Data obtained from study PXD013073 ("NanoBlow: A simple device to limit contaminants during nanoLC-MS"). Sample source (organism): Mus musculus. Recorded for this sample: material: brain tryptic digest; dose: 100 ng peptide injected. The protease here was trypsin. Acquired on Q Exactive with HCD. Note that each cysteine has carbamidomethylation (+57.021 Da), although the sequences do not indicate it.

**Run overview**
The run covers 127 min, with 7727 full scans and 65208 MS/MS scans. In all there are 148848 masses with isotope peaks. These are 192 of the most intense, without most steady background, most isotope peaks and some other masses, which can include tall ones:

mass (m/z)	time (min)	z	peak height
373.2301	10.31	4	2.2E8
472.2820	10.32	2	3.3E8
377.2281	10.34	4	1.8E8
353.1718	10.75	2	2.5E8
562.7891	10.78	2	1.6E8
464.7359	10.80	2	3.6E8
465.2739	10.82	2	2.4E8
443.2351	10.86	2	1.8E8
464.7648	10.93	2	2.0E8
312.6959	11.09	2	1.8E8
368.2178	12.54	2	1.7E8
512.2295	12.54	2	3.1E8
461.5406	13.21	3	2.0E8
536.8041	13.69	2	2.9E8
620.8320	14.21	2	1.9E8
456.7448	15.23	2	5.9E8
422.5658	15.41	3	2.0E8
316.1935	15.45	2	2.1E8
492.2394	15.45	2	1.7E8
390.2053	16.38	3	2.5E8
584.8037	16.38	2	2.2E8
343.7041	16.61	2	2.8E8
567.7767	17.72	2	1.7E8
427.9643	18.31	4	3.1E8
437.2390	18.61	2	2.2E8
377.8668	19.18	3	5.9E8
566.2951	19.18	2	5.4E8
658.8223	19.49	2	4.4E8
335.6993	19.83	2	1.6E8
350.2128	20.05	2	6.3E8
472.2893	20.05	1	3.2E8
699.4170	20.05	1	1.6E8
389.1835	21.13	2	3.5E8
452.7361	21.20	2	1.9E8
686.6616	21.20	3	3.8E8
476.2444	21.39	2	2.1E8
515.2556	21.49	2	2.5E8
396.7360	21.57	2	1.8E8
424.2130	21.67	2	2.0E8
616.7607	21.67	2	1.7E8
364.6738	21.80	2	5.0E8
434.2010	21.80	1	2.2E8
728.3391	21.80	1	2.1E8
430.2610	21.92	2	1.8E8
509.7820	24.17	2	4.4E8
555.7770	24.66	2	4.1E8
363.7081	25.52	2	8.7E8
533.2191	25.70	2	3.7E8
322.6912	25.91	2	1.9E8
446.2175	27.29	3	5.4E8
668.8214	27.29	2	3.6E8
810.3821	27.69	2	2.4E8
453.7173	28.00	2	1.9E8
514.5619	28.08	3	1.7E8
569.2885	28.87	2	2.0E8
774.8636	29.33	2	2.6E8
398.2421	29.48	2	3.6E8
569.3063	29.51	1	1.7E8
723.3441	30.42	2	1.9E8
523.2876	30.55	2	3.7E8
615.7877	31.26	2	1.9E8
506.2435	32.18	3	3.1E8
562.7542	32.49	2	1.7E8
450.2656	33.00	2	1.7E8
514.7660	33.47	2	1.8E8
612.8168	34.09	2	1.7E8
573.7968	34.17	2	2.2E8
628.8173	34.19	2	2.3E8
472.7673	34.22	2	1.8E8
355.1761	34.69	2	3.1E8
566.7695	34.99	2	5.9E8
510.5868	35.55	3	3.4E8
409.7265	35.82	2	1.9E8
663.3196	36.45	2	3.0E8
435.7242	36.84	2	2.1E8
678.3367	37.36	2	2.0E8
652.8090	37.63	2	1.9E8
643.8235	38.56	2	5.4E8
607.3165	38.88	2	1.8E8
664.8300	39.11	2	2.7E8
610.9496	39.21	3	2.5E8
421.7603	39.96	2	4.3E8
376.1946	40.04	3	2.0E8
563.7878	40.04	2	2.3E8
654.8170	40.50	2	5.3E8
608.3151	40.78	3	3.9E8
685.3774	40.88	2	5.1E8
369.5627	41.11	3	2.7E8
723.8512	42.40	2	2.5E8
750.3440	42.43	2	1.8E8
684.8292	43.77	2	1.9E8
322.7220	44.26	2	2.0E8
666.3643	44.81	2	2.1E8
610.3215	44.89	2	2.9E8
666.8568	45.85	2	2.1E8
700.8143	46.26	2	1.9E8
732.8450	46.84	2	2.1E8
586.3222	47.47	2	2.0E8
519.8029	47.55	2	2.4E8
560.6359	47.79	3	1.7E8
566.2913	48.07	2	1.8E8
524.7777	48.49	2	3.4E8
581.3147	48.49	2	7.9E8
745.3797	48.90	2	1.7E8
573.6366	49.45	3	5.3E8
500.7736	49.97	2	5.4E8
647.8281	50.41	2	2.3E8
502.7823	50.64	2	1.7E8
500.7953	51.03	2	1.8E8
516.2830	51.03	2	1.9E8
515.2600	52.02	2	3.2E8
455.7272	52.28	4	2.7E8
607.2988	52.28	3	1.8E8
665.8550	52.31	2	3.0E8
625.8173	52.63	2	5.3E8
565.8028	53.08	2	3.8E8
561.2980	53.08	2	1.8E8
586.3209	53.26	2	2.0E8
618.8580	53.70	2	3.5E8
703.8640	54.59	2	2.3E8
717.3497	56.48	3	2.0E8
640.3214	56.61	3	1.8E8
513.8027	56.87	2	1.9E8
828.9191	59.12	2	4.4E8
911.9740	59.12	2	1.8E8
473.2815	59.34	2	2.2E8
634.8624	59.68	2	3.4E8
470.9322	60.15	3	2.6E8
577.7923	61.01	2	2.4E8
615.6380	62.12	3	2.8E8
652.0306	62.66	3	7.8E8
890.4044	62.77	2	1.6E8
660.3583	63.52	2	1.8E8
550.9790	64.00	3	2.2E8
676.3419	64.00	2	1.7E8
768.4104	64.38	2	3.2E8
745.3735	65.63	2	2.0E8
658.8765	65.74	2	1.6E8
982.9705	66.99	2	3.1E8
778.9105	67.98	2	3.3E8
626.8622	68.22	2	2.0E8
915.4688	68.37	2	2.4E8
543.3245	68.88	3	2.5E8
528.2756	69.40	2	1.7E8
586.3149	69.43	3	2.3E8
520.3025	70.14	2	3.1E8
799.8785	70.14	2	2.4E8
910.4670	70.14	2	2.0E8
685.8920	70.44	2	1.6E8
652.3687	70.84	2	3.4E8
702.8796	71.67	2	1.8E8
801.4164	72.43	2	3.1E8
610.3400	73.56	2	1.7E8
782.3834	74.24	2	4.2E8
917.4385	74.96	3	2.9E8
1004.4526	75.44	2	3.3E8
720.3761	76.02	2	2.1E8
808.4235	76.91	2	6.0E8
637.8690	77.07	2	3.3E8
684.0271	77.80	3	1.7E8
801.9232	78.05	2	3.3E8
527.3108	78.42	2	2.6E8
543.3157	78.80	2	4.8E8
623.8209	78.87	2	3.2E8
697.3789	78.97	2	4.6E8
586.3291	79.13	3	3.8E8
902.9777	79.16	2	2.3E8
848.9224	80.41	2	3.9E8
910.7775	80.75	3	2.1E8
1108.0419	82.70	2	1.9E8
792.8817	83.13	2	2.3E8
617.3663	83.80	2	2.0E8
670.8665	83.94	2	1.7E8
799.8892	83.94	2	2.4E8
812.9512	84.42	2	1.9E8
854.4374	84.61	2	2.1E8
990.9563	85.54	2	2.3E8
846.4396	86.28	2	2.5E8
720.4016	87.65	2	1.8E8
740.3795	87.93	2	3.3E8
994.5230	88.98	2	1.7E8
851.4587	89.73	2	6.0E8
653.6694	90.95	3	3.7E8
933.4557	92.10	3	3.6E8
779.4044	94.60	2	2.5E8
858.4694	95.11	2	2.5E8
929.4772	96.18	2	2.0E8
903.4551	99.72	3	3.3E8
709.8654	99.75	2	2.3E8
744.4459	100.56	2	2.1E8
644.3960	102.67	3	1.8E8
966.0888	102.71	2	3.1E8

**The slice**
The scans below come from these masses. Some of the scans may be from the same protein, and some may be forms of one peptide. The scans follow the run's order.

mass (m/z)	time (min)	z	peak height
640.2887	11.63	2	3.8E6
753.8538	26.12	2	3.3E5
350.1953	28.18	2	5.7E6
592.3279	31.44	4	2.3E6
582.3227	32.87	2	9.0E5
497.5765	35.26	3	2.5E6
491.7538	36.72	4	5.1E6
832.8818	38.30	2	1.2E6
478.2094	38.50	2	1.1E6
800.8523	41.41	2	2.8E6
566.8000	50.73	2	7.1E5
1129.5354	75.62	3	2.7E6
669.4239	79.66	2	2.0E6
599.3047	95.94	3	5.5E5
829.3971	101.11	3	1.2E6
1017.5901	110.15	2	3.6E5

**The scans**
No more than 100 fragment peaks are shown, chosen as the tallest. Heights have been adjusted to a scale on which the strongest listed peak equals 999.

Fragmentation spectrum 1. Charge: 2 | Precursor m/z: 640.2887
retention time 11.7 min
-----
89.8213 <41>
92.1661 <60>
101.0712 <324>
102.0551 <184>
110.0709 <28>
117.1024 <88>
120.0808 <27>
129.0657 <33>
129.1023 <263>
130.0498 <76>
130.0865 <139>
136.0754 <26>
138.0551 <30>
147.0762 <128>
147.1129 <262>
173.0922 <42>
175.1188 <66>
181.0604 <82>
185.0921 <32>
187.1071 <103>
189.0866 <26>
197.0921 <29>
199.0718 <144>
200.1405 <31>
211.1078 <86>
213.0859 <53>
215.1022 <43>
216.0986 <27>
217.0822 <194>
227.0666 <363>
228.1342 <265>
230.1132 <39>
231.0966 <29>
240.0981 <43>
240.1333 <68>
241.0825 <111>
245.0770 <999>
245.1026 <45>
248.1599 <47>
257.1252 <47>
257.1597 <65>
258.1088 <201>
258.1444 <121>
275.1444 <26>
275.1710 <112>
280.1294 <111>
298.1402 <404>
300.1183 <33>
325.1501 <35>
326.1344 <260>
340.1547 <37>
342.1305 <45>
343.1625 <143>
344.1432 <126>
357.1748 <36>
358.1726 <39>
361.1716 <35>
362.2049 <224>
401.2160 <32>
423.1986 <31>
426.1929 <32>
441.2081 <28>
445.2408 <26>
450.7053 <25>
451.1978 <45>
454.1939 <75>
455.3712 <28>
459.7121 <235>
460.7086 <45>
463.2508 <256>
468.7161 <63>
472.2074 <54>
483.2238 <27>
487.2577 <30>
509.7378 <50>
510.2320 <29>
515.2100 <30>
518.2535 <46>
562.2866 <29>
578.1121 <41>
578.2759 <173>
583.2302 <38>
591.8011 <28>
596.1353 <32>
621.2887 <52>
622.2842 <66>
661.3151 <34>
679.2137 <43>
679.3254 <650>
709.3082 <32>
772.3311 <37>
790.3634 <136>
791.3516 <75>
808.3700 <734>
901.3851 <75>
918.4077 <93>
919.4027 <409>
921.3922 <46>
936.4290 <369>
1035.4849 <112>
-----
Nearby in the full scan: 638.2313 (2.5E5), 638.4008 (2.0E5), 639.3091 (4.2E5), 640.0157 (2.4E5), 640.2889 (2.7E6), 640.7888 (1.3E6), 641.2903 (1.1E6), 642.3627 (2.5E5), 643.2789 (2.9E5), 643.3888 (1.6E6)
Explained peaks:
- 101.07: Imm-Q
- 102.06: a_1
- 129.10: y_1-H2O
- 130.09: y_1-NH3
- 147.11: y_1
- 187.11: internal DV-CO
- 189.09: internal TS
- 200.14: internal VQ-CO
- 213.09: internal ET-H2O
- 215.10: internal DV
- 216.10: internal SQ
- 217.08: a_2
- 227.07: b_2-H2O
- 228.13: internal VQ
- 230.11: internal QE-CO
- 231.10: internal ET
- 240.10: internal QE-H2O
- 245.08: b_2
- 257.16: y_2-H2O
- 258.11: internal QE
- 258.14: y_2-NH3
- 275.17: y_2
- 326.13: b_3-H2O
- 343.16: internal DVQ
- 344.14: b_3
- 357.17: internal VQE
- 362.20: y_3
- 445.24: y_4-H2O
- 454.19: b_4-H2O
- 459.71: y_8-H2O^2+
- 463.25: y_4
- 468.72: y_8^2+
- 472.21: b_4
- 509.74: y_9-NH3^2+
- 518.25: y_9^2+
- 578.28: y_5
- 583.23: b_5-H2O
- 661.32: y_6-H2O
- 679.33: y_6
- 790.36: y_7-H2O
- 791.35: y_7-NH3
- 808.37: y_7
- 918.41: y_8-H2O
- 919.40: y_8-NH3
- 936.43: y_8
- 1035.48: y_9
First choice: EDVQETDTSQK, 0.99

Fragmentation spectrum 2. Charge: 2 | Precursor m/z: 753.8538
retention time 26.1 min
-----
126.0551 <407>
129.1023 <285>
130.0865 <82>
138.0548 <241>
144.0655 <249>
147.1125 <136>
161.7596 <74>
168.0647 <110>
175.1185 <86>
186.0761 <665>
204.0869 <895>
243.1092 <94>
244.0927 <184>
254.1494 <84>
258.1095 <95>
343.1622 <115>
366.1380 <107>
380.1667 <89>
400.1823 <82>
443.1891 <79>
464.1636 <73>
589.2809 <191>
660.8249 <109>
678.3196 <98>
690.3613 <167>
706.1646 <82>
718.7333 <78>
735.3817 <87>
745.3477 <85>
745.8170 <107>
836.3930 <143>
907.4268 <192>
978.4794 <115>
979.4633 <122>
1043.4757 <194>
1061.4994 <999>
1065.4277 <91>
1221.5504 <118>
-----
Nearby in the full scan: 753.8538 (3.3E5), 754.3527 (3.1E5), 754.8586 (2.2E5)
Explained peaks:
- 243.11: y_2
- 343.16: b_4
- 380.17: y_3
- 400.18: b_5
- 589.28: y_5-H2O
- 660.82: y_14^2+
- 678.32: y_6
- 745.35: precursor-NH3^2+
- 836.39: y_8
- 907.43: y_9
- 978.48: y_10
- 1221.55: y_13
First choice: ADVGGEAAGTAINHSH, 0.99

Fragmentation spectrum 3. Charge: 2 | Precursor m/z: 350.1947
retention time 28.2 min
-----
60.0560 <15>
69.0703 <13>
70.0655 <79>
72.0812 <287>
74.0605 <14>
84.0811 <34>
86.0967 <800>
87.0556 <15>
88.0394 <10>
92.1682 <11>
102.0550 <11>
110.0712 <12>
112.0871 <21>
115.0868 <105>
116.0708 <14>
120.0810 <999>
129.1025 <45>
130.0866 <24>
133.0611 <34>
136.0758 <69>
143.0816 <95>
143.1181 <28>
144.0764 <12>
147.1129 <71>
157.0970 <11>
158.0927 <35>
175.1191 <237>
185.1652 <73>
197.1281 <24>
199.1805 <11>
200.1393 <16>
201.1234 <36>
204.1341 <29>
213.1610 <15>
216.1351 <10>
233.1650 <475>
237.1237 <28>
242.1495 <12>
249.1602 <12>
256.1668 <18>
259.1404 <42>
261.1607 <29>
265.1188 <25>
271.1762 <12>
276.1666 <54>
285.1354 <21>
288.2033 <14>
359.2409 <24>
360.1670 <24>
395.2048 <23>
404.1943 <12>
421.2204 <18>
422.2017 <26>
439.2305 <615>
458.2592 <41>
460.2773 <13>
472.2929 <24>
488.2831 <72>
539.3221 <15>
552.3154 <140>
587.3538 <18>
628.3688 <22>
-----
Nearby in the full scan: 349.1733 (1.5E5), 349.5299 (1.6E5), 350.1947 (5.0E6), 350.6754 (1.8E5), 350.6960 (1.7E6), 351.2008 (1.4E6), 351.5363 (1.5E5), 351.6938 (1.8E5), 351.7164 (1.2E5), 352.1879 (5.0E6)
Explained peaks: none
First choice: not identified

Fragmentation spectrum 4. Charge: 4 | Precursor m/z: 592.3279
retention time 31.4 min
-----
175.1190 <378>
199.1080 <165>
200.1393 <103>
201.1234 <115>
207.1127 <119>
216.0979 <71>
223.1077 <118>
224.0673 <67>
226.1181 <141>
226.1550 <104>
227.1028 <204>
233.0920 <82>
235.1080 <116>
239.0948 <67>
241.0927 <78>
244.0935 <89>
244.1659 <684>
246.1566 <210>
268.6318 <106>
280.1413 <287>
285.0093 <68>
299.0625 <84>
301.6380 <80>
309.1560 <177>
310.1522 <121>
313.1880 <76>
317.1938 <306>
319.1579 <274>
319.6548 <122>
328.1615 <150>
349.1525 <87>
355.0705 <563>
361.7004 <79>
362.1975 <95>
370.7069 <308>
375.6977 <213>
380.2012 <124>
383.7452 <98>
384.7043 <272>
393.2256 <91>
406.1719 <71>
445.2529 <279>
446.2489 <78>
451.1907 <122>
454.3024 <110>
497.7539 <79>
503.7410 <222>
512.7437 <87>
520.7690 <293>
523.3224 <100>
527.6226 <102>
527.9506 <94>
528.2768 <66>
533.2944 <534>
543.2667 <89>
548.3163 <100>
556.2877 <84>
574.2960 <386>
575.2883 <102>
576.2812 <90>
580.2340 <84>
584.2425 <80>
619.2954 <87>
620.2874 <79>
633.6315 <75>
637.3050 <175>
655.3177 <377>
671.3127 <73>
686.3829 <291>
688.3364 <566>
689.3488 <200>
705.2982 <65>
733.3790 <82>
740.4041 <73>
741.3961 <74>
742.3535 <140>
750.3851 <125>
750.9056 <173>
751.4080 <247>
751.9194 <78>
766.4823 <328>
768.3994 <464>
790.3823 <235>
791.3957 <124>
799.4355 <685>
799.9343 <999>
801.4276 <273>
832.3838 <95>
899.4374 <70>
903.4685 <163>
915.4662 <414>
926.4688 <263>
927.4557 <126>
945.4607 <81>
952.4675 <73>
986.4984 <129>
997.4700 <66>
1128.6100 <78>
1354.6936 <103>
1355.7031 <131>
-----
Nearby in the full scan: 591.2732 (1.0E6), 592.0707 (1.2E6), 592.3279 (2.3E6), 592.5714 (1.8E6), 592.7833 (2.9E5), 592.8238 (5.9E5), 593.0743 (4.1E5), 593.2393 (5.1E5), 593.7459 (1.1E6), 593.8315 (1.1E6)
Explained peaks: none
First choice: unknown

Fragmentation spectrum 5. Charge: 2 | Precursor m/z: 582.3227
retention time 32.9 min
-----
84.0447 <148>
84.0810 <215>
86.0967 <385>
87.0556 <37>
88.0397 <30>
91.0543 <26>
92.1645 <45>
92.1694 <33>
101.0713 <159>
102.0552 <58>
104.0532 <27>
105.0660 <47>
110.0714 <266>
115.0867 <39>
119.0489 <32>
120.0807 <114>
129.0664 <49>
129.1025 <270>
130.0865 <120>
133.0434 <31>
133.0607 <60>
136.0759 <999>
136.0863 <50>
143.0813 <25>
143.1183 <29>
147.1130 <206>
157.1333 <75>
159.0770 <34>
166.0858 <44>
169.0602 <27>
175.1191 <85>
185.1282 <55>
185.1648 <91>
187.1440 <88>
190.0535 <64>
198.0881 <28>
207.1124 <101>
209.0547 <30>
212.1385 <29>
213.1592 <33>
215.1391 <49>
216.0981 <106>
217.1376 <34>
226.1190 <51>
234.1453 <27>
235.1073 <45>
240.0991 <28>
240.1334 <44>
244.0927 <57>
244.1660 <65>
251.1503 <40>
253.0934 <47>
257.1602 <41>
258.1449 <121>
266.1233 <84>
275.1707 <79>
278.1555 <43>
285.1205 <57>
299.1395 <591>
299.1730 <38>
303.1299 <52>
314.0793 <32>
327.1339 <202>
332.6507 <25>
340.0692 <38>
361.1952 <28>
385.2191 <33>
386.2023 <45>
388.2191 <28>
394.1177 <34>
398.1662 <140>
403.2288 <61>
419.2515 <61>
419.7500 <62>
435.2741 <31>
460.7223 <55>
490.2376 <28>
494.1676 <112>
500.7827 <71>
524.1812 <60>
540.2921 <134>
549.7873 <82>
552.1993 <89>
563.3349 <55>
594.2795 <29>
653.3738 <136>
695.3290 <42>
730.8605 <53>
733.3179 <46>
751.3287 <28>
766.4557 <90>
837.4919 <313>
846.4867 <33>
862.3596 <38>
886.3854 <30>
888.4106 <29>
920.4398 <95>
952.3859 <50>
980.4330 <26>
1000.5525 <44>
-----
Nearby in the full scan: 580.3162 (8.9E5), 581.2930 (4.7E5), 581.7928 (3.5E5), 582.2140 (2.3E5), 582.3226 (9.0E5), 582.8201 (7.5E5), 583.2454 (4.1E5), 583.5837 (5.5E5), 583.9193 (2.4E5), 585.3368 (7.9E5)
Explained peaks:
- 84.04: Imm-Q-NH3
- 84.08: Imm-K-NH3
- 86.10: Imm-L/I
- 101.07: Imm-Q
- 110.07: Imm-H
- 129.10: y_1-H2O
- 130.09: y_1-NH3
- 136.08: Imm-Y
- 147.11: y_1
- 157.13: internal AL-CO
- 185.13: internal AL
- 207.11: internal YA-CO
- 235.11: internal YA
- 251.15: internal LH
- 257.16: y_2-H2O
- 258.14: y_2-NH3
- 266.12: internal HQ
- 275.17: y_2
- 299.14: a_2
- 327.13: b_2
- 385.22: y_3-H2O
- 386.20: y_3-NH3
- 398.17: b_3
- 403.23: y_3
- 419.25: y_7^2+
- 419.75: y_7^2+ isotope
- 435.27: internal ALLH
- 500.78: y_8^2+
- 540.29: y_4
- 653.37: y_5
- 766.46: y_6
- 837.49: y_7
- 1000.55: y_8
First choice: YYALLHQQK, 0.90

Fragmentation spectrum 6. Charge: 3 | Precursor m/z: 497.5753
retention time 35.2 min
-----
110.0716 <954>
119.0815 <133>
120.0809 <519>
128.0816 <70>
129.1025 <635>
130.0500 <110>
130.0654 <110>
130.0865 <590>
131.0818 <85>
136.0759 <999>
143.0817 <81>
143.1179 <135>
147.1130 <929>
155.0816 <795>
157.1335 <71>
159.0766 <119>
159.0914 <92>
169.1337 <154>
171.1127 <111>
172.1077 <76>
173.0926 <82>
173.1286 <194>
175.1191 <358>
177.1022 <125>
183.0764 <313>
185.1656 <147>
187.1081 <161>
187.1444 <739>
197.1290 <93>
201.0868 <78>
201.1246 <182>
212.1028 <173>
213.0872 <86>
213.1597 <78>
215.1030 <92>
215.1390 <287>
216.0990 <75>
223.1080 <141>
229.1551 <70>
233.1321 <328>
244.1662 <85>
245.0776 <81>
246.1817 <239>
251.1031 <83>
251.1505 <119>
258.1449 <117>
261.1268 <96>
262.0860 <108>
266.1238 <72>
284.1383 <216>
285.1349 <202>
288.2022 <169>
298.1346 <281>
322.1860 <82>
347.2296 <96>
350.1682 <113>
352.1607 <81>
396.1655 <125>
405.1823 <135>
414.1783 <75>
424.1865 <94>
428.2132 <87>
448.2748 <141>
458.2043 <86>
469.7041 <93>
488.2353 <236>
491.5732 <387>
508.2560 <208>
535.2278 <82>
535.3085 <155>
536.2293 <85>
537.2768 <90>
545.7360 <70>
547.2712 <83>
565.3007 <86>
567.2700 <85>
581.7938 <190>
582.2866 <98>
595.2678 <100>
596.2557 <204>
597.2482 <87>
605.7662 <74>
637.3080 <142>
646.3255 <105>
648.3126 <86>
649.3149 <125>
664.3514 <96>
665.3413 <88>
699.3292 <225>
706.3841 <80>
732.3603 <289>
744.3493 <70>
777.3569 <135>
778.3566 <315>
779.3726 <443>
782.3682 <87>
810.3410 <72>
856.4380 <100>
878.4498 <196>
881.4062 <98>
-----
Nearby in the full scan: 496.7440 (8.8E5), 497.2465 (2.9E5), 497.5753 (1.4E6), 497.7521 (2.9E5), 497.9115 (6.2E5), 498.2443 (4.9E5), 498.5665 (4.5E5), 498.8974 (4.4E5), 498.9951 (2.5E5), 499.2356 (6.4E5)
Explained peaks:
- 110.07: Imm-H
- 120.08: Imm-F
- 129.10: y_1-H2O
- 130.09: y_1-NH3
- 147.11: y_1
- 172.11: a_2
- 183.08: b_2-NH3
- 229.16: y_2-NH3
- 246.18: y_2
- 298.13: b_5-H2O^2+
- 347.23: y_3
- 352.16: internal HVD
- 396.17: internal EFH-H2O
- 405.18: b_7-H2O^2+
- 414.18: internal EFH
- 448.27: y_4
- 458.20: b_4-H2O
- 469.70: b_8-H2O^2+
- 491.57: precursor-H2O^3+
- 508.26: y_9^2+
- 535.31: y_5
- 581.79: y_10^2+
- 595.27: b_5-H2O
- 637.31: y_11-H2O^2+
- 664.35: y_6
- 779.37: y_7
- 810.34: b_7-NH3
- 878.45: y_8
First choice: QAEFHVDESTTVK, 0.99

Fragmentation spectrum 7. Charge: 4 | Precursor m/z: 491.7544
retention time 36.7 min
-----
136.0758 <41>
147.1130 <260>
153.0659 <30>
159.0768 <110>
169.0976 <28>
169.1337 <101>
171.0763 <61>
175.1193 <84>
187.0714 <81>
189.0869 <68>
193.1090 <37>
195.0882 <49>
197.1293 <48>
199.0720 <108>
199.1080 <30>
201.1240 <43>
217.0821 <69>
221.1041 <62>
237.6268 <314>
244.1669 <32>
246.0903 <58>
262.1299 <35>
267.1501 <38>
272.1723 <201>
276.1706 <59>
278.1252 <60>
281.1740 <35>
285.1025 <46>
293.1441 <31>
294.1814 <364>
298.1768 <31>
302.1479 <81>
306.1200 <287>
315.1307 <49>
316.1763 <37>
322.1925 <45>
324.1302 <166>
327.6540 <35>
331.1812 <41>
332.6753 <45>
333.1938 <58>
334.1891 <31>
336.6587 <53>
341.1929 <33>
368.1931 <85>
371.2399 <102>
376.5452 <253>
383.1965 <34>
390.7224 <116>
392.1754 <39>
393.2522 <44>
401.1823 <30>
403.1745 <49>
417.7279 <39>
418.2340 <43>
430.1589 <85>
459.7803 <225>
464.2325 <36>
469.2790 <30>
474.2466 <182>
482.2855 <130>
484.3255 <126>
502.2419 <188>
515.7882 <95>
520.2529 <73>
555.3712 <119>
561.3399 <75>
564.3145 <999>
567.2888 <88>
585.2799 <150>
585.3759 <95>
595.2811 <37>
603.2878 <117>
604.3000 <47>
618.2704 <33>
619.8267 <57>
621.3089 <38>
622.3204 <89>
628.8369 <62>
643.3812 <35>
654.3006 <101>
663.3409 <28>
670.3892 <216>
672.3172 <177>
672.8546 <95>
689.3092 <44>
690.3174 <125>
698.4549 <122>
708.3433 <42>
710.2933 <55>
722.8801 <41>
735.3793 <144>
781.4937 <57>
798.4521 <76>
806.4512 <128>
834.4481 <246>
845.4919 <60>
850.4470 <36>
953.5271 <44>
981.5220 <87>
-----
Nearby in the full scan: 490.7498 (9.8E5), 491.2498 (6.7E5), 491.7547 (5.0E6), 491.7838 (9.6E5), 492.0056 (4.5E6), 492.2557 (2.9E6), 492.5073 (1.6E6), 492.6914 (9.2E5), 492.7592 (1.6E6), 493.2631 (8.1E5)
Explained peaks:
- 147.11: y_1
- 159.08: a_2
- 187.07: b_2
- 197.13: y_3^2+
- 276.17: y_2-H2O
- 281.17: y_5^2+
- 294.18: y_2
- 298.18: internal PVT
- 302.15: b_6-H2O^2+
- 306.12: b_3-H2O
- 324.13: b_3
- 334.19: internal HPV
- 341.19: internal PSR
- 376.55: y_10^3+
- 393.25: y_3
- 403.17: b_4-H2O
- 502.24: b_5-H2O
- 515.79: y_9^2+
- 520.25: b_5
- 561.34: y_5
- 564.31: y_10^2+
- 567.29: internal PSRPE
- 603.29: b_6-H2O
- 619.83: y_11-H2O^2+
- 628.84: y_11^2+
- 663.34: y_12-H2O^2+
- 690.32: b_7-H2O
- 722.88: y_13^2+
First choice: EGHPVTSEPSRPEPAVFK, 0.99

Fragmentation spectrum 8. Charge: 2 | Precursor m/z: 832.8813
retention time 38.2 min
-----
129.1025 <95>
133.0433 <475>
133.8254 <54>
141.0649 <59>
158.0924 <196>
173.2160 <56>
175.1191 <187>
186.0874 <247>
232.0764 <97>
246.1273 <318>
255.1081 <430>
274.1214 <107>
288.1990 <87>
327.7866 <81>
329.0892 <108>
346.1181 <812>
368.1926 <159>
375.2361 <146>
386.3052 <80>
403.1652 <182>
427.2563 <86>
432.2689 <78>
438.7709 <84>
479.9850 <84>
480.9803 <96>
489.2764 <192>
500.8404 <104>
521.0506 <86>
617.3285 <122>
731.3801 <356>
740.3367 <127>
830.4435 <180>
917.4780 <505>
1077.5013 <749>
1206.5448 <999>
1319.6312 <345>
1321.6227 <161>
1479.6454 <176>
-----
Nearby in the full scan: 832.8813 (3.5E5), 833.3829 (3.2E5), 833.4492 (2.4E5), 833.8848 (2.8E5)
Explained peaks:
- 133.04: Imm-C(cam)
- 158.09: a_2
- 175.12: y_1
- 186.09: b_2
- 232.08: internal AC
- 246.13: internal CI-CO
- 274.12: internal CI
- 288.20: y_2
- 329.09: b_3-NH3
- 346.12: b_3
- 375.24: y_3
- 403.17: internal CIE
- 489.28: y_4
- 617.33: y_5
- 731.38: y_6
- 740.34: y_12^2+
- 830.44: y_7
- 917.48: y_8
- 1077.50: y_9
- 1206.54: y_10
- 1319.63: y_11
- 1479.65: y_12
First choice: NACIECSVNQNSIR, 0.99

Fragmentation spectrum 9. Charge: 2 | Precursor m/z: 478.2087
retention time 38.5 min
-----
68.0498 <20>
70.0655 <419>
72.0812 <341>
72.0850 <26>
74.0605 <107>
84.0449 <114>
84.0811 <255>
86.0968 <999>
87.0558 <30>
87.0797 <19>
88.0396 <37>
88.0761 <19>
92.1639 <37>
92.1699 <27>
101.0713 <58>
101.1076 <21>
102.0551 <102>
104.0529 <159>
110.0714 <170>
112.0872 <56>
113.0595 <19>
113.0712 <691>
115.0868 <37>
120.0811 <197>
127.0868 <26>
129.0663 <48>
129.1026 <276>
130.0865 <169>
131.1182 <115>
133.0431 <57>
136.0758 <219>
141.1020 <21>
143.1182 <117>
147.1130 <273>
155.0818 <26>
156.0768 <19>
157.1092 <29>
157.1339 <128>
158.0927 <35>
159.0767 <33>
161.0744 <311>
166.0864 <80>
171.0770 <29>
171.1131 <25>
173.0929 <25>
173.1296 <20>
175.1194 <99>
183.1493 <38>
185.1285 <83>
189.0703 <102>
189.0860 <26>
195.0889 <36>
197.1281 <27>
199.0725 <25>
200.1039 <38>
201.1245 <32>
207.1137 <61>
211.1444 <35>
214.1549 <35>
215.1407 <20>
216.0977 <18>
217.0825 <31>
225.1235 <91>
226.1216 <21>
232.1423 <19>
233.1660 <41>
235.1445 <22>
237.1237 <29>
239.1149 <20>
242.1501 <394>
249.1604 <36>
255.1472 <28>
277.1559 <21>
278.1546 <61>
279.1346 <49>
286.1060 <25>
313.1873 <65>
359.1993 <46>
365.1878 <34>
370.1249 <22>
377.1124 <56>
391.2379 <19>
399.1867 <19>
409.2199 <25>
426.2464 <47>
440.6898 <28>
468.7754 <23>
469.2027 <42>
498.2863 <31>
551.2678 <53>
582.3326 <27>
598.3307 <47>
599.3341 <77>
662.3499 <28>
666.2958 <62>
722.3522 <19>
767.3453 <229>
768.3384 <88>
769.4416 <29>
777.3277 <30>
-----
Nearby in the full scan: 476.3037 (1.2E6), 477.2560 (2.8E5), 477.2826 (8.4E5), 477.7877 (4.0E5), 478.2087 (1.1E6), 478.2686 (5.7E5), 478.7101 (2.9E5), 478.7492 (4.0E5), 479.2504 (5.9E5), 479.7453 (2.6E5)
Explained peaks:
- 74.06: Imm-T
- 84.08: Imm-K-NH3
- 86.10: Imm-L/I
- 88.04: Imm-D
- 101.11: Imm-K
- 104.05: Imm-M
- 129.10: y_1-H2O
- 130.09: y_1-NH3
- 133.04: Imm-C(cam)
- 147.11: y_1
- 161.07: a_2
- 189.07: b_2
- 278.15: y_2
- 377.11: internal TDC
- 391.24: y_3
- 440.69: y_7-H2O^2+
- 469.20: precursor-H2O^2+
- 551.27: y_4
- 666.30: y_5
- 767.35: y_6
First choice: GMTDCLMK, 0.99

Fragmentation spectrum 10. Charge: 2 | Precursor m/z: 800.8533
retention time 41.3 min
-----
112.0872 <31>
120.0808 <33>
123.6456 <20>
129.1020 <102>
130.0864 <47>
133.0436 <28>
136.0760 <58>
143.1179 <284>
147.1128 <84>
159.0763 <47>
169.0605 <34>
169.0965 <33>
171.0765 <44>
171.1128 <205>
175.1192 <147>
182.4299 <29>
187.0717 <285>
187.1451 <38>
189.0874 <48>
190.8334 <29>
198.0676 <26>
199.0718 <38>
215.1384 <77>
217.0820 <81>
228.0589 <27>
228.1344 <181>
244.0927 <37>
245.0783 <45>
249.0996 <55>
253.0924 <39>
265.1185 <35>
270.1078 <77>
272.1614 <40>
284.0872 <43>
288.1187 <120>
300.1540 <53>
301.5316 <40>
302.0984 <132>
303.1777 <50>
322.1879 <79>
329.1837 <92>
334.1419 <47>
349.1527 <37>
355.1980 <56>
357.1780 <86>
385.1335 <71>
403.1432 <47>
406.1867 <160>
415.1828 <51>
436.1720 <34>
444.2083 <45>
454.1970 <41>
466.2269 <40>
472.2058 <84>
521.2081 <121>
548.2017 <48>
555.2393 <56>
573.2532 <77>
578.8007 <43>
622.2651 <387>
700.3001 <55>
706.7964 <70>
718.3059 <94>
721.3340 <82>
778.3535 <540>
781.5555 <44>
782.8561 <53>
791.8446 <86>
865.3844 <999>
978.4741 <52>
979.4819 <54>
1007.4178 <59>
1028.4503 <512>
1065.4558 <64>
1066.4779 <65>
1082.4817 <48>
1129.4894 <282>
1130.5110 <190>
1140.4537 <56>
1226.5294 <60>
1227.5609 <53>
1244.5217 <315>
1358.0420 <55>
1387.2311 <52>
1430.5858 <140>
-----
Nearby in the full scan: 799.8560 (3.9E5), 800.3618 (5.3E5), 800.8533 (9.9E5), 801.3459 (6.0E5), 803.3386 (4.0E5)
Explained peaks:
- 112.09: Imm-R-NH3
- 133.04: Imm-C(cam)
- 136.08: Imm-Y
- 143.12: a_2
- 159.08: internal GE-CO
- 169.06: internal GE-H2O
- 171.11: b_2
- 175.12: y_1
- 187.07: internal GE
- 189.09: internal DT-CO
- 199.07: internal DT-H2O
- 217.08: internal DT
- 228.13: b_3
- 245.08: internal ED
- 265.12: internal TY
- 284.09: internal GED-H2O
- 300.15: internal LGE
- 302.10: internal GED
- 329.18: a_4
- 357.18: b_4
- 403.14: internal GEDT
- 406.19: y_3
- 415.18: internal LGED
- 444.21: a_5
- 454.20: b_5-H2O
- 472.21: b_5
- 521.21: y_4
- 555.24: b_6-H2O
- 573.25: b_6
- 622.27: y_5
- 706.80: y_13-H2O^2+
- 718.31: b_7-H2O
- 721.33: y_6
- 778.35: y_7
- 791.84: precursor-H2O^2+
- 865.38: y_8
- 1028.45: y_9
- 1129.49: y_10
- 1244.52: y_11
- 1430.59: y_13
First choice: GLGEDTYSGVTDCAR, 0.99

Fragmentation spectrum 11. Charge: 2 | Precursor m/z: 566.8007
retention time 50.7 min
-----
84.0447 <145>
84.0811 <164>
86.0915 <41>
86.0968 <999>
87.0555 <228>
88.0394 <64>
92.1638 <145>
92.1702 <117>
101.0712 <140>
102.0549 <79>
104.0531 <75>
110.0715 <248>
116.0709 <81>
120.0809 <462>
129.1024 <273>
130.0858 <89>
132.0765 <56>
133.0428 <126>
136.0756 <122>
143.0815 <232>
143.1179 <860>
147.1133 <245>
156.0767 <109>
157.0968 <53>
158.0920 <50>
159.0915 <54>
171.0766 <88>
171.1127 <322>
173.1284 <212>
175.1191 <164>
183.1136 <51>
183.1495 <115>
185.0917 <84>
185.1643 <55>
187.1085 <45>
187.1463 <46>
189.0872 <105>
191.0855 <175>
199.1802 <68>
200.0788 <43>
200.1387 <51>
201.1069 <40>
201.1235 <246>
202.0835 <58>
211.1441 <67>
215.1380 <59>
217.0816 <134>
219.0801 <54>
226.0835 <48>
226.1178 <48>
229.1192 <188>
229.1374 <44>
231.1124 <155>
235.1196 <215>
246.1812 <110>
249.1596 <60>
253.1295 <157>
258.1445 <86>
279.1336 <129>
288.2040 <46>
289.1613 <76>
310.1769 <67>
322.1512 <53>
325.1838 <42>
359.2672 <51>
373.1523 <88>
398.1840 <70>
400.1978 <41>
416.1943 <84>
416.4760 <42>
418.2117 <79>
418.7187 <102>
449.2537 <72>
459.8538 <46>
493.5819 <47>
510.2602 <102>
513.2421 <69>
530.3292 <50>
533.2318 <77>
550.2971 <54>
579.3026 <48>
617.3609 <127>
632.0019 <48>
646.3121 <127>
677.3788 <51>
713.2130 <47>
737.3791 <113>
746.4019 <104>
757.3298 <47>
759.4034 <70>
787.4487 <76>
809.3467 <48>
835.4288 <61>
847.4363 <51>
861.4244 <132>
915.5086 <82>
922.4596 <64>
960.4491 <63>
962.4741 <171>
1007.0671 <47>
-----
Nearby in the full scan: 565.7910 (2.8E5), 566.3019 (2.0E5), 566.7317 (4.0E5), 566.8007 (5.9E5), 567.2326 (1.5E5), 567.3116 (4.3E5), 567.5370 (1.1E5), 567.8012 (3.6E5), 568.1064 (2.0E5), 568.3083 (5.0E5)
Explained peaks:
- 84.04: Imm-E-H2O
- 86.10: Imm-L/I
- 88.04: Imm-D
- 102.05: Imm-E
- 143.12: a_2
- 158.09: y_1-NH3
- 171.11: b_2
- 175.12: y_1
- 288.20: y_2
- 530.33: y_4
- 617.36: y_5
- 746.40: y_6
- 861.42: y_7
- 962.47: y_8
First choice: GLTDESEILR, 0.99

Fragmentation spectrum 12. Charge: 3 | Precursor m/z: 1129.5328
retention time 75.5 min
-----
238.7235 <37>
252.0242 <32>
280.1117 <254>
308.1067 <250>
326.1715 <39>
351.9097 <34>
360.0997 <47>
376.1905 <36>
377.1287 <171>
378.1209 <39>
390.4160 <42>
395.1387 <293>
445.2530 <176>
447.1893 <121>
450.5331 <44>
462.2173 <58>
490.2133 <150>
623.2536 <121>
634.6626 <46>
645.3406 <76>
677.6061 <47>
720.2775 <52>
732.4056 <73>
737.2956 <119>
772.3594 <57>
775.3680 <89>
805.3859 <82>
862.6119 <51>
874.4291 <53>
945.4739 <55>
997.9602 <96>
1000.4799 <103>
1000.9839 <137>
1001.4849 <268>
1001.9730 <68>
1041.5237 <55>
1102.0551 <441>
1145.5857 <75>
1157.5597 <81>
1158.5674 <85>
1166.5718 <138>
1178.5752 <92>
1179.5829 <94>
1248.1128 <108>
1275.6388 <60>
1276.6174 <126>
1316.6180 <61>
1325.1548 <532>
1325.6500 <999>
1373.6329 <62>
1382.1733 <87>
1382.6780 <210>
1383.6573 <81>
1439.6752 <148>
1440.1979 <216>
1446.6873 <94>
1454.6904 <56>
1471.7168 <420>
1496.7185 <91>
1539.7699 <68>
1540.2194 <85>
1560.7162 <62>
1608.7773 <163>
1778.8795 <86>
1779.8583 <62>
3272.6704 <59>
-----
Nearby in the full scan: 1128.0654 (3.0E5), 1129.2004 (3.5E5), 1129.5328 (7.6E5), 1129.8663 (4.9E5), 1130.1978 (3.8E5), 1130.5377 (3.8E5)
Explained peaks:
- 280.11: a_2
- 308.11: b_2
- 326.17: internal PEV
- 377.13: b_3-H2O
- 395.14: b_3
- 445.25: y_4
- 447.19: internal PGYE
- 490.21: b_4-H2O
- 623.25: b_5
- 720.28: b_6-NH3
- 737.30: b_6
- 775.37: y_8
- 874.43: y_9
- 945.47: y_10
- 997.96: b_18-NH3^2+
- 1102.06: y_23^2+
- 1145.59: y_12
- 1157.56: y_24-H2O^2+
- 1166.57: y_24^2+
- 1248.11: y_25^2+
- 1276.62: y_26^2+
- 1316.62: y_27-NH3^2+
- 1325.15: y_27^2+
- 1325.65: y_27^2+ isotope
- 1373.63: y_28-NH3^2+
- 1382.17: y_28^2+
- 1382.68: y_28^2+ isotope
- 1439.68: y_29^2+
- 1454.69: y_16-NH3
- 1471.72: y_16
- 1539.77: y_31^2+
- 1608.78: y_17
- 1778.88: y_19
First choice: CFSIDNPGYEPEVVAVHPGGDTVAVGGTDGNVR with an M+1 precursor, 0.85

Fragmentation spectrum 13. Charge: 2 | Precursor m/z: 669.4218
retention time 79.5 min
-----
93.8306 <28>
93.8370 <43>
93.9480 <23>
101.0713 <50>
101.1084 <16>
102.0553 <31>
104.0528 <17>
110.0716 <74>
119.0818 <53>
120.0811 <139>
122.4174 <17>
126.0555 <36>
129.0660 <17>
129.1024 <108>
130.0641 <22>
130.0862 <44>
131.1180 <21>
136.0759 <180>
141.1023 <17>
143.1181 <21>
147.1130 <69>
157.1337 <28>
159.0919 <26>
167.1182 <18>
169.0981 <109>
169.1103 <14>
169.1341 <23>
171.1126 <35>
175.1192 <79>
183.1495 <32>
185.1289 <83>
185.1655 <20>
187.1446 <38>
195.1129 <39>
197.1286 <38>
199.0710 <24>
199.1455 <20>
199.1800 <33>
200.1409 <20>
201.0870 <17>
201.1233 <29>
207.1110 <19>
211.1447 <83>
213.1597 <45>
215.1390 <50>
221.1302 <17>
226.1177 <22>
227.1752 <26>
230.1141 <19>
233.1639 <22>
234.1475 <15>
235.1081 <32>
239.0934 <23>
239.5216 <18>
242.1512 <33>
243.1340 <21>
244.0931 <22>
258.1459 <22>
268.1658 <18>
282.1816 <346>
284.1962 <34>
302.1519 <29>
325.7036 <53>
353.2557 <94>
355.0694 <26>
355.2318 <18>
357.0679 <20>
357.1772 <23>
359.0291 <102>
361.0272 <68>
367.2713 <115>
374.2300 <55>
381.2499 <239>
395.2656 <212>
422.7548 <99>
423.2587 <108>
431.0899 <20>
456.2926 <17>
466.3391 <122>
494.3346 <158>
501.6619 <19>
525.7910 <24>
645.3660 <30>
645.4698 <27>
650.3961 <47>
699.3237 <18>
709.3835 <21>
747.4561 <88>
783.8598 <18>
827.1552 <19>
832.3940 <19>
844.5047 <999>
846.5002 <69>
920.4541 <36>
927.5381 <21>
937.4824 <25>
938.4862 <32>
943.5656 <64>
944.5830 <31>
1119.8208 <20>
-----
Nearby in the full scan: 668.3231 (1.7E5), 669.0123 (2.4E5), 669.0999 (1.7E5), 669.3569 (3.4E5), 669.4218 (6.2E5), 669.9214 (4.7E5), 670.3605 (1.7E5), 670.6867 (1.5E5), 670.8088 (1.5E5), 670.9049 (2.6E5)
Explained peaks:
- 175.12: y_1
- 183.15: a_2
- 211.14: b_2
- 282.18: b_3
- 284.20: internal ALV
- 325.70: y_6^2+
- 367.27: a_4
- 374.23: y_7^2+
- 381.25: internal PALV
- 395.27: b_4
- 422.75: y_8^2+
- 456.29: y_4
- 466.34: a_5
- 494.33: b_5
- 650.40: y_6
- 747.46: y_7
- 844.50: y_8
- 943.57: y_9
First choice: LPALVPPPPPALR, 0.99

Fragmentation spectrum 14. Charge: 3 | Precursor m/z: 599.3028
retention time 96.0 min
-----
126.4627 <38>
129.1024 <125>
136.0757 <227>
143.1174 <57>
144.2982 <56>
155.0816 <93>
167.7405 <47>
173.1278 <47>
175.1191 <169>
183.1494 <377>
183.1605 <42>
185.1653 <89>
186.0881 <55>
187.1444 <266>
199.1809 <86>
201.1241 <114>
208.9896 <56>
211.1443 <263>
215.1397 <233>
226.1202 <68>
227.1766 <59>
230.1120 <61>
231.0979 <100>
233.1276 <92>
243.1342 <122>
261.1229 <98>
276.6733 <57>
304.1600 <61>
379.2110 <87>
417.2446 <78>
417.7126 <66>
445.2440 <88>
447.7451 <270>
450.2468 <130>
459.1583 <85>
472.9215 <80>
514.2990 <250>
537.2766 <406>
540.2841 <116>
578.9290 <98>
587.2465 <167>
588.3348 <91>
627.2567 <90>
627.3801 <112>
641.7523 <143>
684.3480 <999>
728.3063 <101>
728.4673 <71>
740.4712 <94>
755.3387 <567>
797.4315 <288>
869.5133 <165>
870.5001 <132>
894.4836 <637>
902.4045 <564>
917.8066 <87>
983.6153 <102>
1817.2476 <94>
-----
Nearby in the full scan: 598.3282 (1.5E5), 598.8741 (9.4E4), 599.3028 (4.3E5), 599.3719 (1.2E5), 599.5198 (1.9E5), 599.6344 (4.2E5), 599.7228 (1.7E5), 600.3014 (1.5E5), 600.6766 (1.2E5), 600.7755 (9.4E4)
Explained peaks:
- 175.12: y_1
- 183.15: internal PL-CO
- 211.14: internal PL
- 379.21: y_3
- 445.24: internal PLFS
- 447.75: y_8^2+
- 450.25: y_4
- 459.16: internal PDDM
- 537.28: y_5
- 587.25: b_5
- 684.35: y_6
- 755.34: b_7
- 797.43: y_7
- 894.48: y_8
- 902.40: b_8
First choice: KPDDMPAFPLFSAFGR, 0.99
Looks chimeric with: TLLELIPELR, 2+, precursor 598.87. Ions: b_2 215.14, y_3 417.24, y_4 514.30, y_5 627.38, y_6 740.47, y_7 869.51

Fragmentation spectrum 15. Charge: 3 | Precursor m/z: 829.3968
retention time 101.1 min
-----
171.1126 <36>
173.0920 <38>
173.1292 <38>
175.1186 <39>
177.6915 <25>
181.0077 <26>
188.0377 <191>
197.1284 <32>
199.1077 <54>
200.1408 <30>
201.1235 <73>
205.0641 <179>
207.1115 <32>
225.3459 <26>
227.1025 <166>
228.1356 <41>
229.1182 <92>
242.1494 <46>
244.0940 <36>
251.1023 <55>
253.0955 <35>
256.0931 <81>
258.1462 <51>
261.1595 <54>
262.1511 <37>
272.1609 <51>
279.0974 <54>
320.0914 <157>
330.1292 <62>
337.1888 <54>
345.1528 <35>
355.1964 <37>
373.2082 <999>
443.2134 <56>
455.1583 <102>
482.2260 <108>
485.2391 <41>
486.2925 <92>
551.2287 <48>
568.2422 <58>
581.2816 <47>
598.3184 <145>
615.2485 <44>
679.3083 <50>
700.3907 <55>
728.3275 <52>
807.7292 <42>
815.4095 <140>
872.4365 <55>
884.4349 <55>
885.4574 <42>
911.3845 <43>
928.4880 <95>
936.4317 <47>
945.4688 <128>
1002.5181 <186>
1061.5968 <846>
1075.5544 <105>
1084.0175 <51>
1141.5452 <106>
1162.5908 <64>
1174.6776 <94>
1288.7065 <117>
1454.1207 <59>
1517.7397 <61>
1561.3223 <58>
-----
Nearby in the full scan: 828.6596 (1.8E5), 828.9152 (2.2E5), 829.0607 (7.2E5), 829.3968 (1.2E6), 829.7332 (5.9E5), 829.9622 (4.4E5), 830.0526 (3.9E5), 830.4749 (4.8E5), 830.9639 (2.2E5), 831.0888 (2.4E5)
Explained peaks:
- 205.06: b_2
- 256.09: b_3-CH4SO
- 258.15: y_2-H2O
- 320.09: b_3
- 330.13: internal DDV
- 355.20: y_3-H2O
- 373.21: y_3
- 443.21: internal LDDV
- 486.29: y_4
- 679.31: b_6-CH4SO
- 700.39: y_6
- 807.73: precursor-CH4SO^3+
- 815.41: y_7
- 928.49: y_8
- 945.47: y_16^2+
- 1075.55: y_9
- 1162.59: y_10
First choice: GM(ox)DYLFSQHDLSFLDDVIPEK with an M+1 precursor, 0.75; else GM(ox)DYLFSQ(deam)HDLSFLDDVIPEK, 0.15

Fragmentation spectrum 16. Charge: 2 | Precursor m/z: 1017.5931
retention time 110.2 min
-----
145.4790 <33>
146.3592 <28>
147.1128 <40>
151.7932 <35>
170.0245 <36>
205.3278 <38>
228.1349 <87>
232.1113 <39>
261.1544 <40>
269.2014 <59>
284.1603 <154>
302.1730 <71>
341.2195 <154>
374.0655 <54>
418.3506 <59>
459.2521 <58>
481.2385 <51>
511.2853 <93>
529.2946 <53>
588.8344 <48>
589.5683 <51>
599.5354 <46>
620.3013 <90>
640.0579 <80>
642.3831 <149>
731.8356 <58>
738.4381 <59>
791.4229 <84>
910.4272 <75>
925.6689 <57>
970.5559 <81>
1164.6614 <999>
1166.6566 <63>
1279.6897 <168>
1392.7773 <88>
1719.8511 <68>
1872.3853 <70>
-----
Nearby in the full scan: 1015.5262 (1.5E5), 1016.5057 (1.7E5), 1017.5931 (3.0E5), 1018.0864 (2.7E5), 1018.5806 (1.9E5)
Explained peaks:
- 147.11: y_1
- 228.13: internal IN
- 261.15: y_2
- 284.16: b_3-H2O
- 302.17: b_3
- 341.22: internal IIN
- 511.29: b_5-H2O
- 529.29: b_5
- 642.38: b_6
- 738.44: b_7-NH3
- 970.56: y_9
- 1164.66: y_11
- 1279.69: y_12
- 1392.78: y_13
First choice: STIINLLDPPPEVSALINK, 0.90

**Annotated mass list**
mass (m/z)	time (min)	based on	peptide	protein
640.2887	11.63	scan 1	EDVQETDTSQK	Serpina1e (or a close relative)
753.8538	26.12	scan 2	ADVGGEAAGTAINHSH	Btbd17
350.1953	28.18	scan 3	unassigned	-
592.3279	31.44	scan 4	unassigned	-
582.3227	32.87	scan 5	YYALLHQQK	Slc8a2
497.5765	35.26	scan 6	QAEFHVDESTTVK	Serpina1e
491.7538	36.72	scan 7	EGHPVTSEPSRPEPAVFK	Tst
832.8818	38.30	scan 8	NACIECSVNQNSIR	Atxn10
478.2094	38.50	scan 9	GMTDCLMK	Slc25a18
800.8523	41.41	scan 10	GLGEDTYSGVTDCAR	Slc25a18
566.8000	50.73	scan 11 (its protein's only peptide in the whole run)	GLTDESEILR	Hid1 (rests on one peptide)
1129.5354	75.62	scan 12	CFSIDNPGYEPEVVAVHPGGDTVAVGGTDGNVR with an M+1 precursor	Wdr1
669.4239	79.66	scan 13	LPALVPPPPPALR	Myo18a
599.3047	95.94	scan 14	KPDDMPAFPLFSAFGR	Slc44a2
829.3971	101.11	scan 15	GM(ox)DYLFSQHDLSFLDDVIPEK with an M+1 precursor (uncertain)	Slc4a4
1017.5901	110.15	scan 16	STIINLLDPPPEVSALINK	Pi4ka

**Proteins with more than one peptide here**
- Scans 1 and 6: 2 peptides of Alpha-1-antitrypsin 1-5 (Serpina1e, Q00898). These scans cover residues 25-35 and 223-235 of its 413 residues. 1 of the peptides could also come from a close relative.
- Scans 9 and 10: 2 peptides of Mitochondrial glutamate carrier 2 (Slc25a18, Q9DB41). These scans cover residues 52-59 and 260-274 of its 320 residues.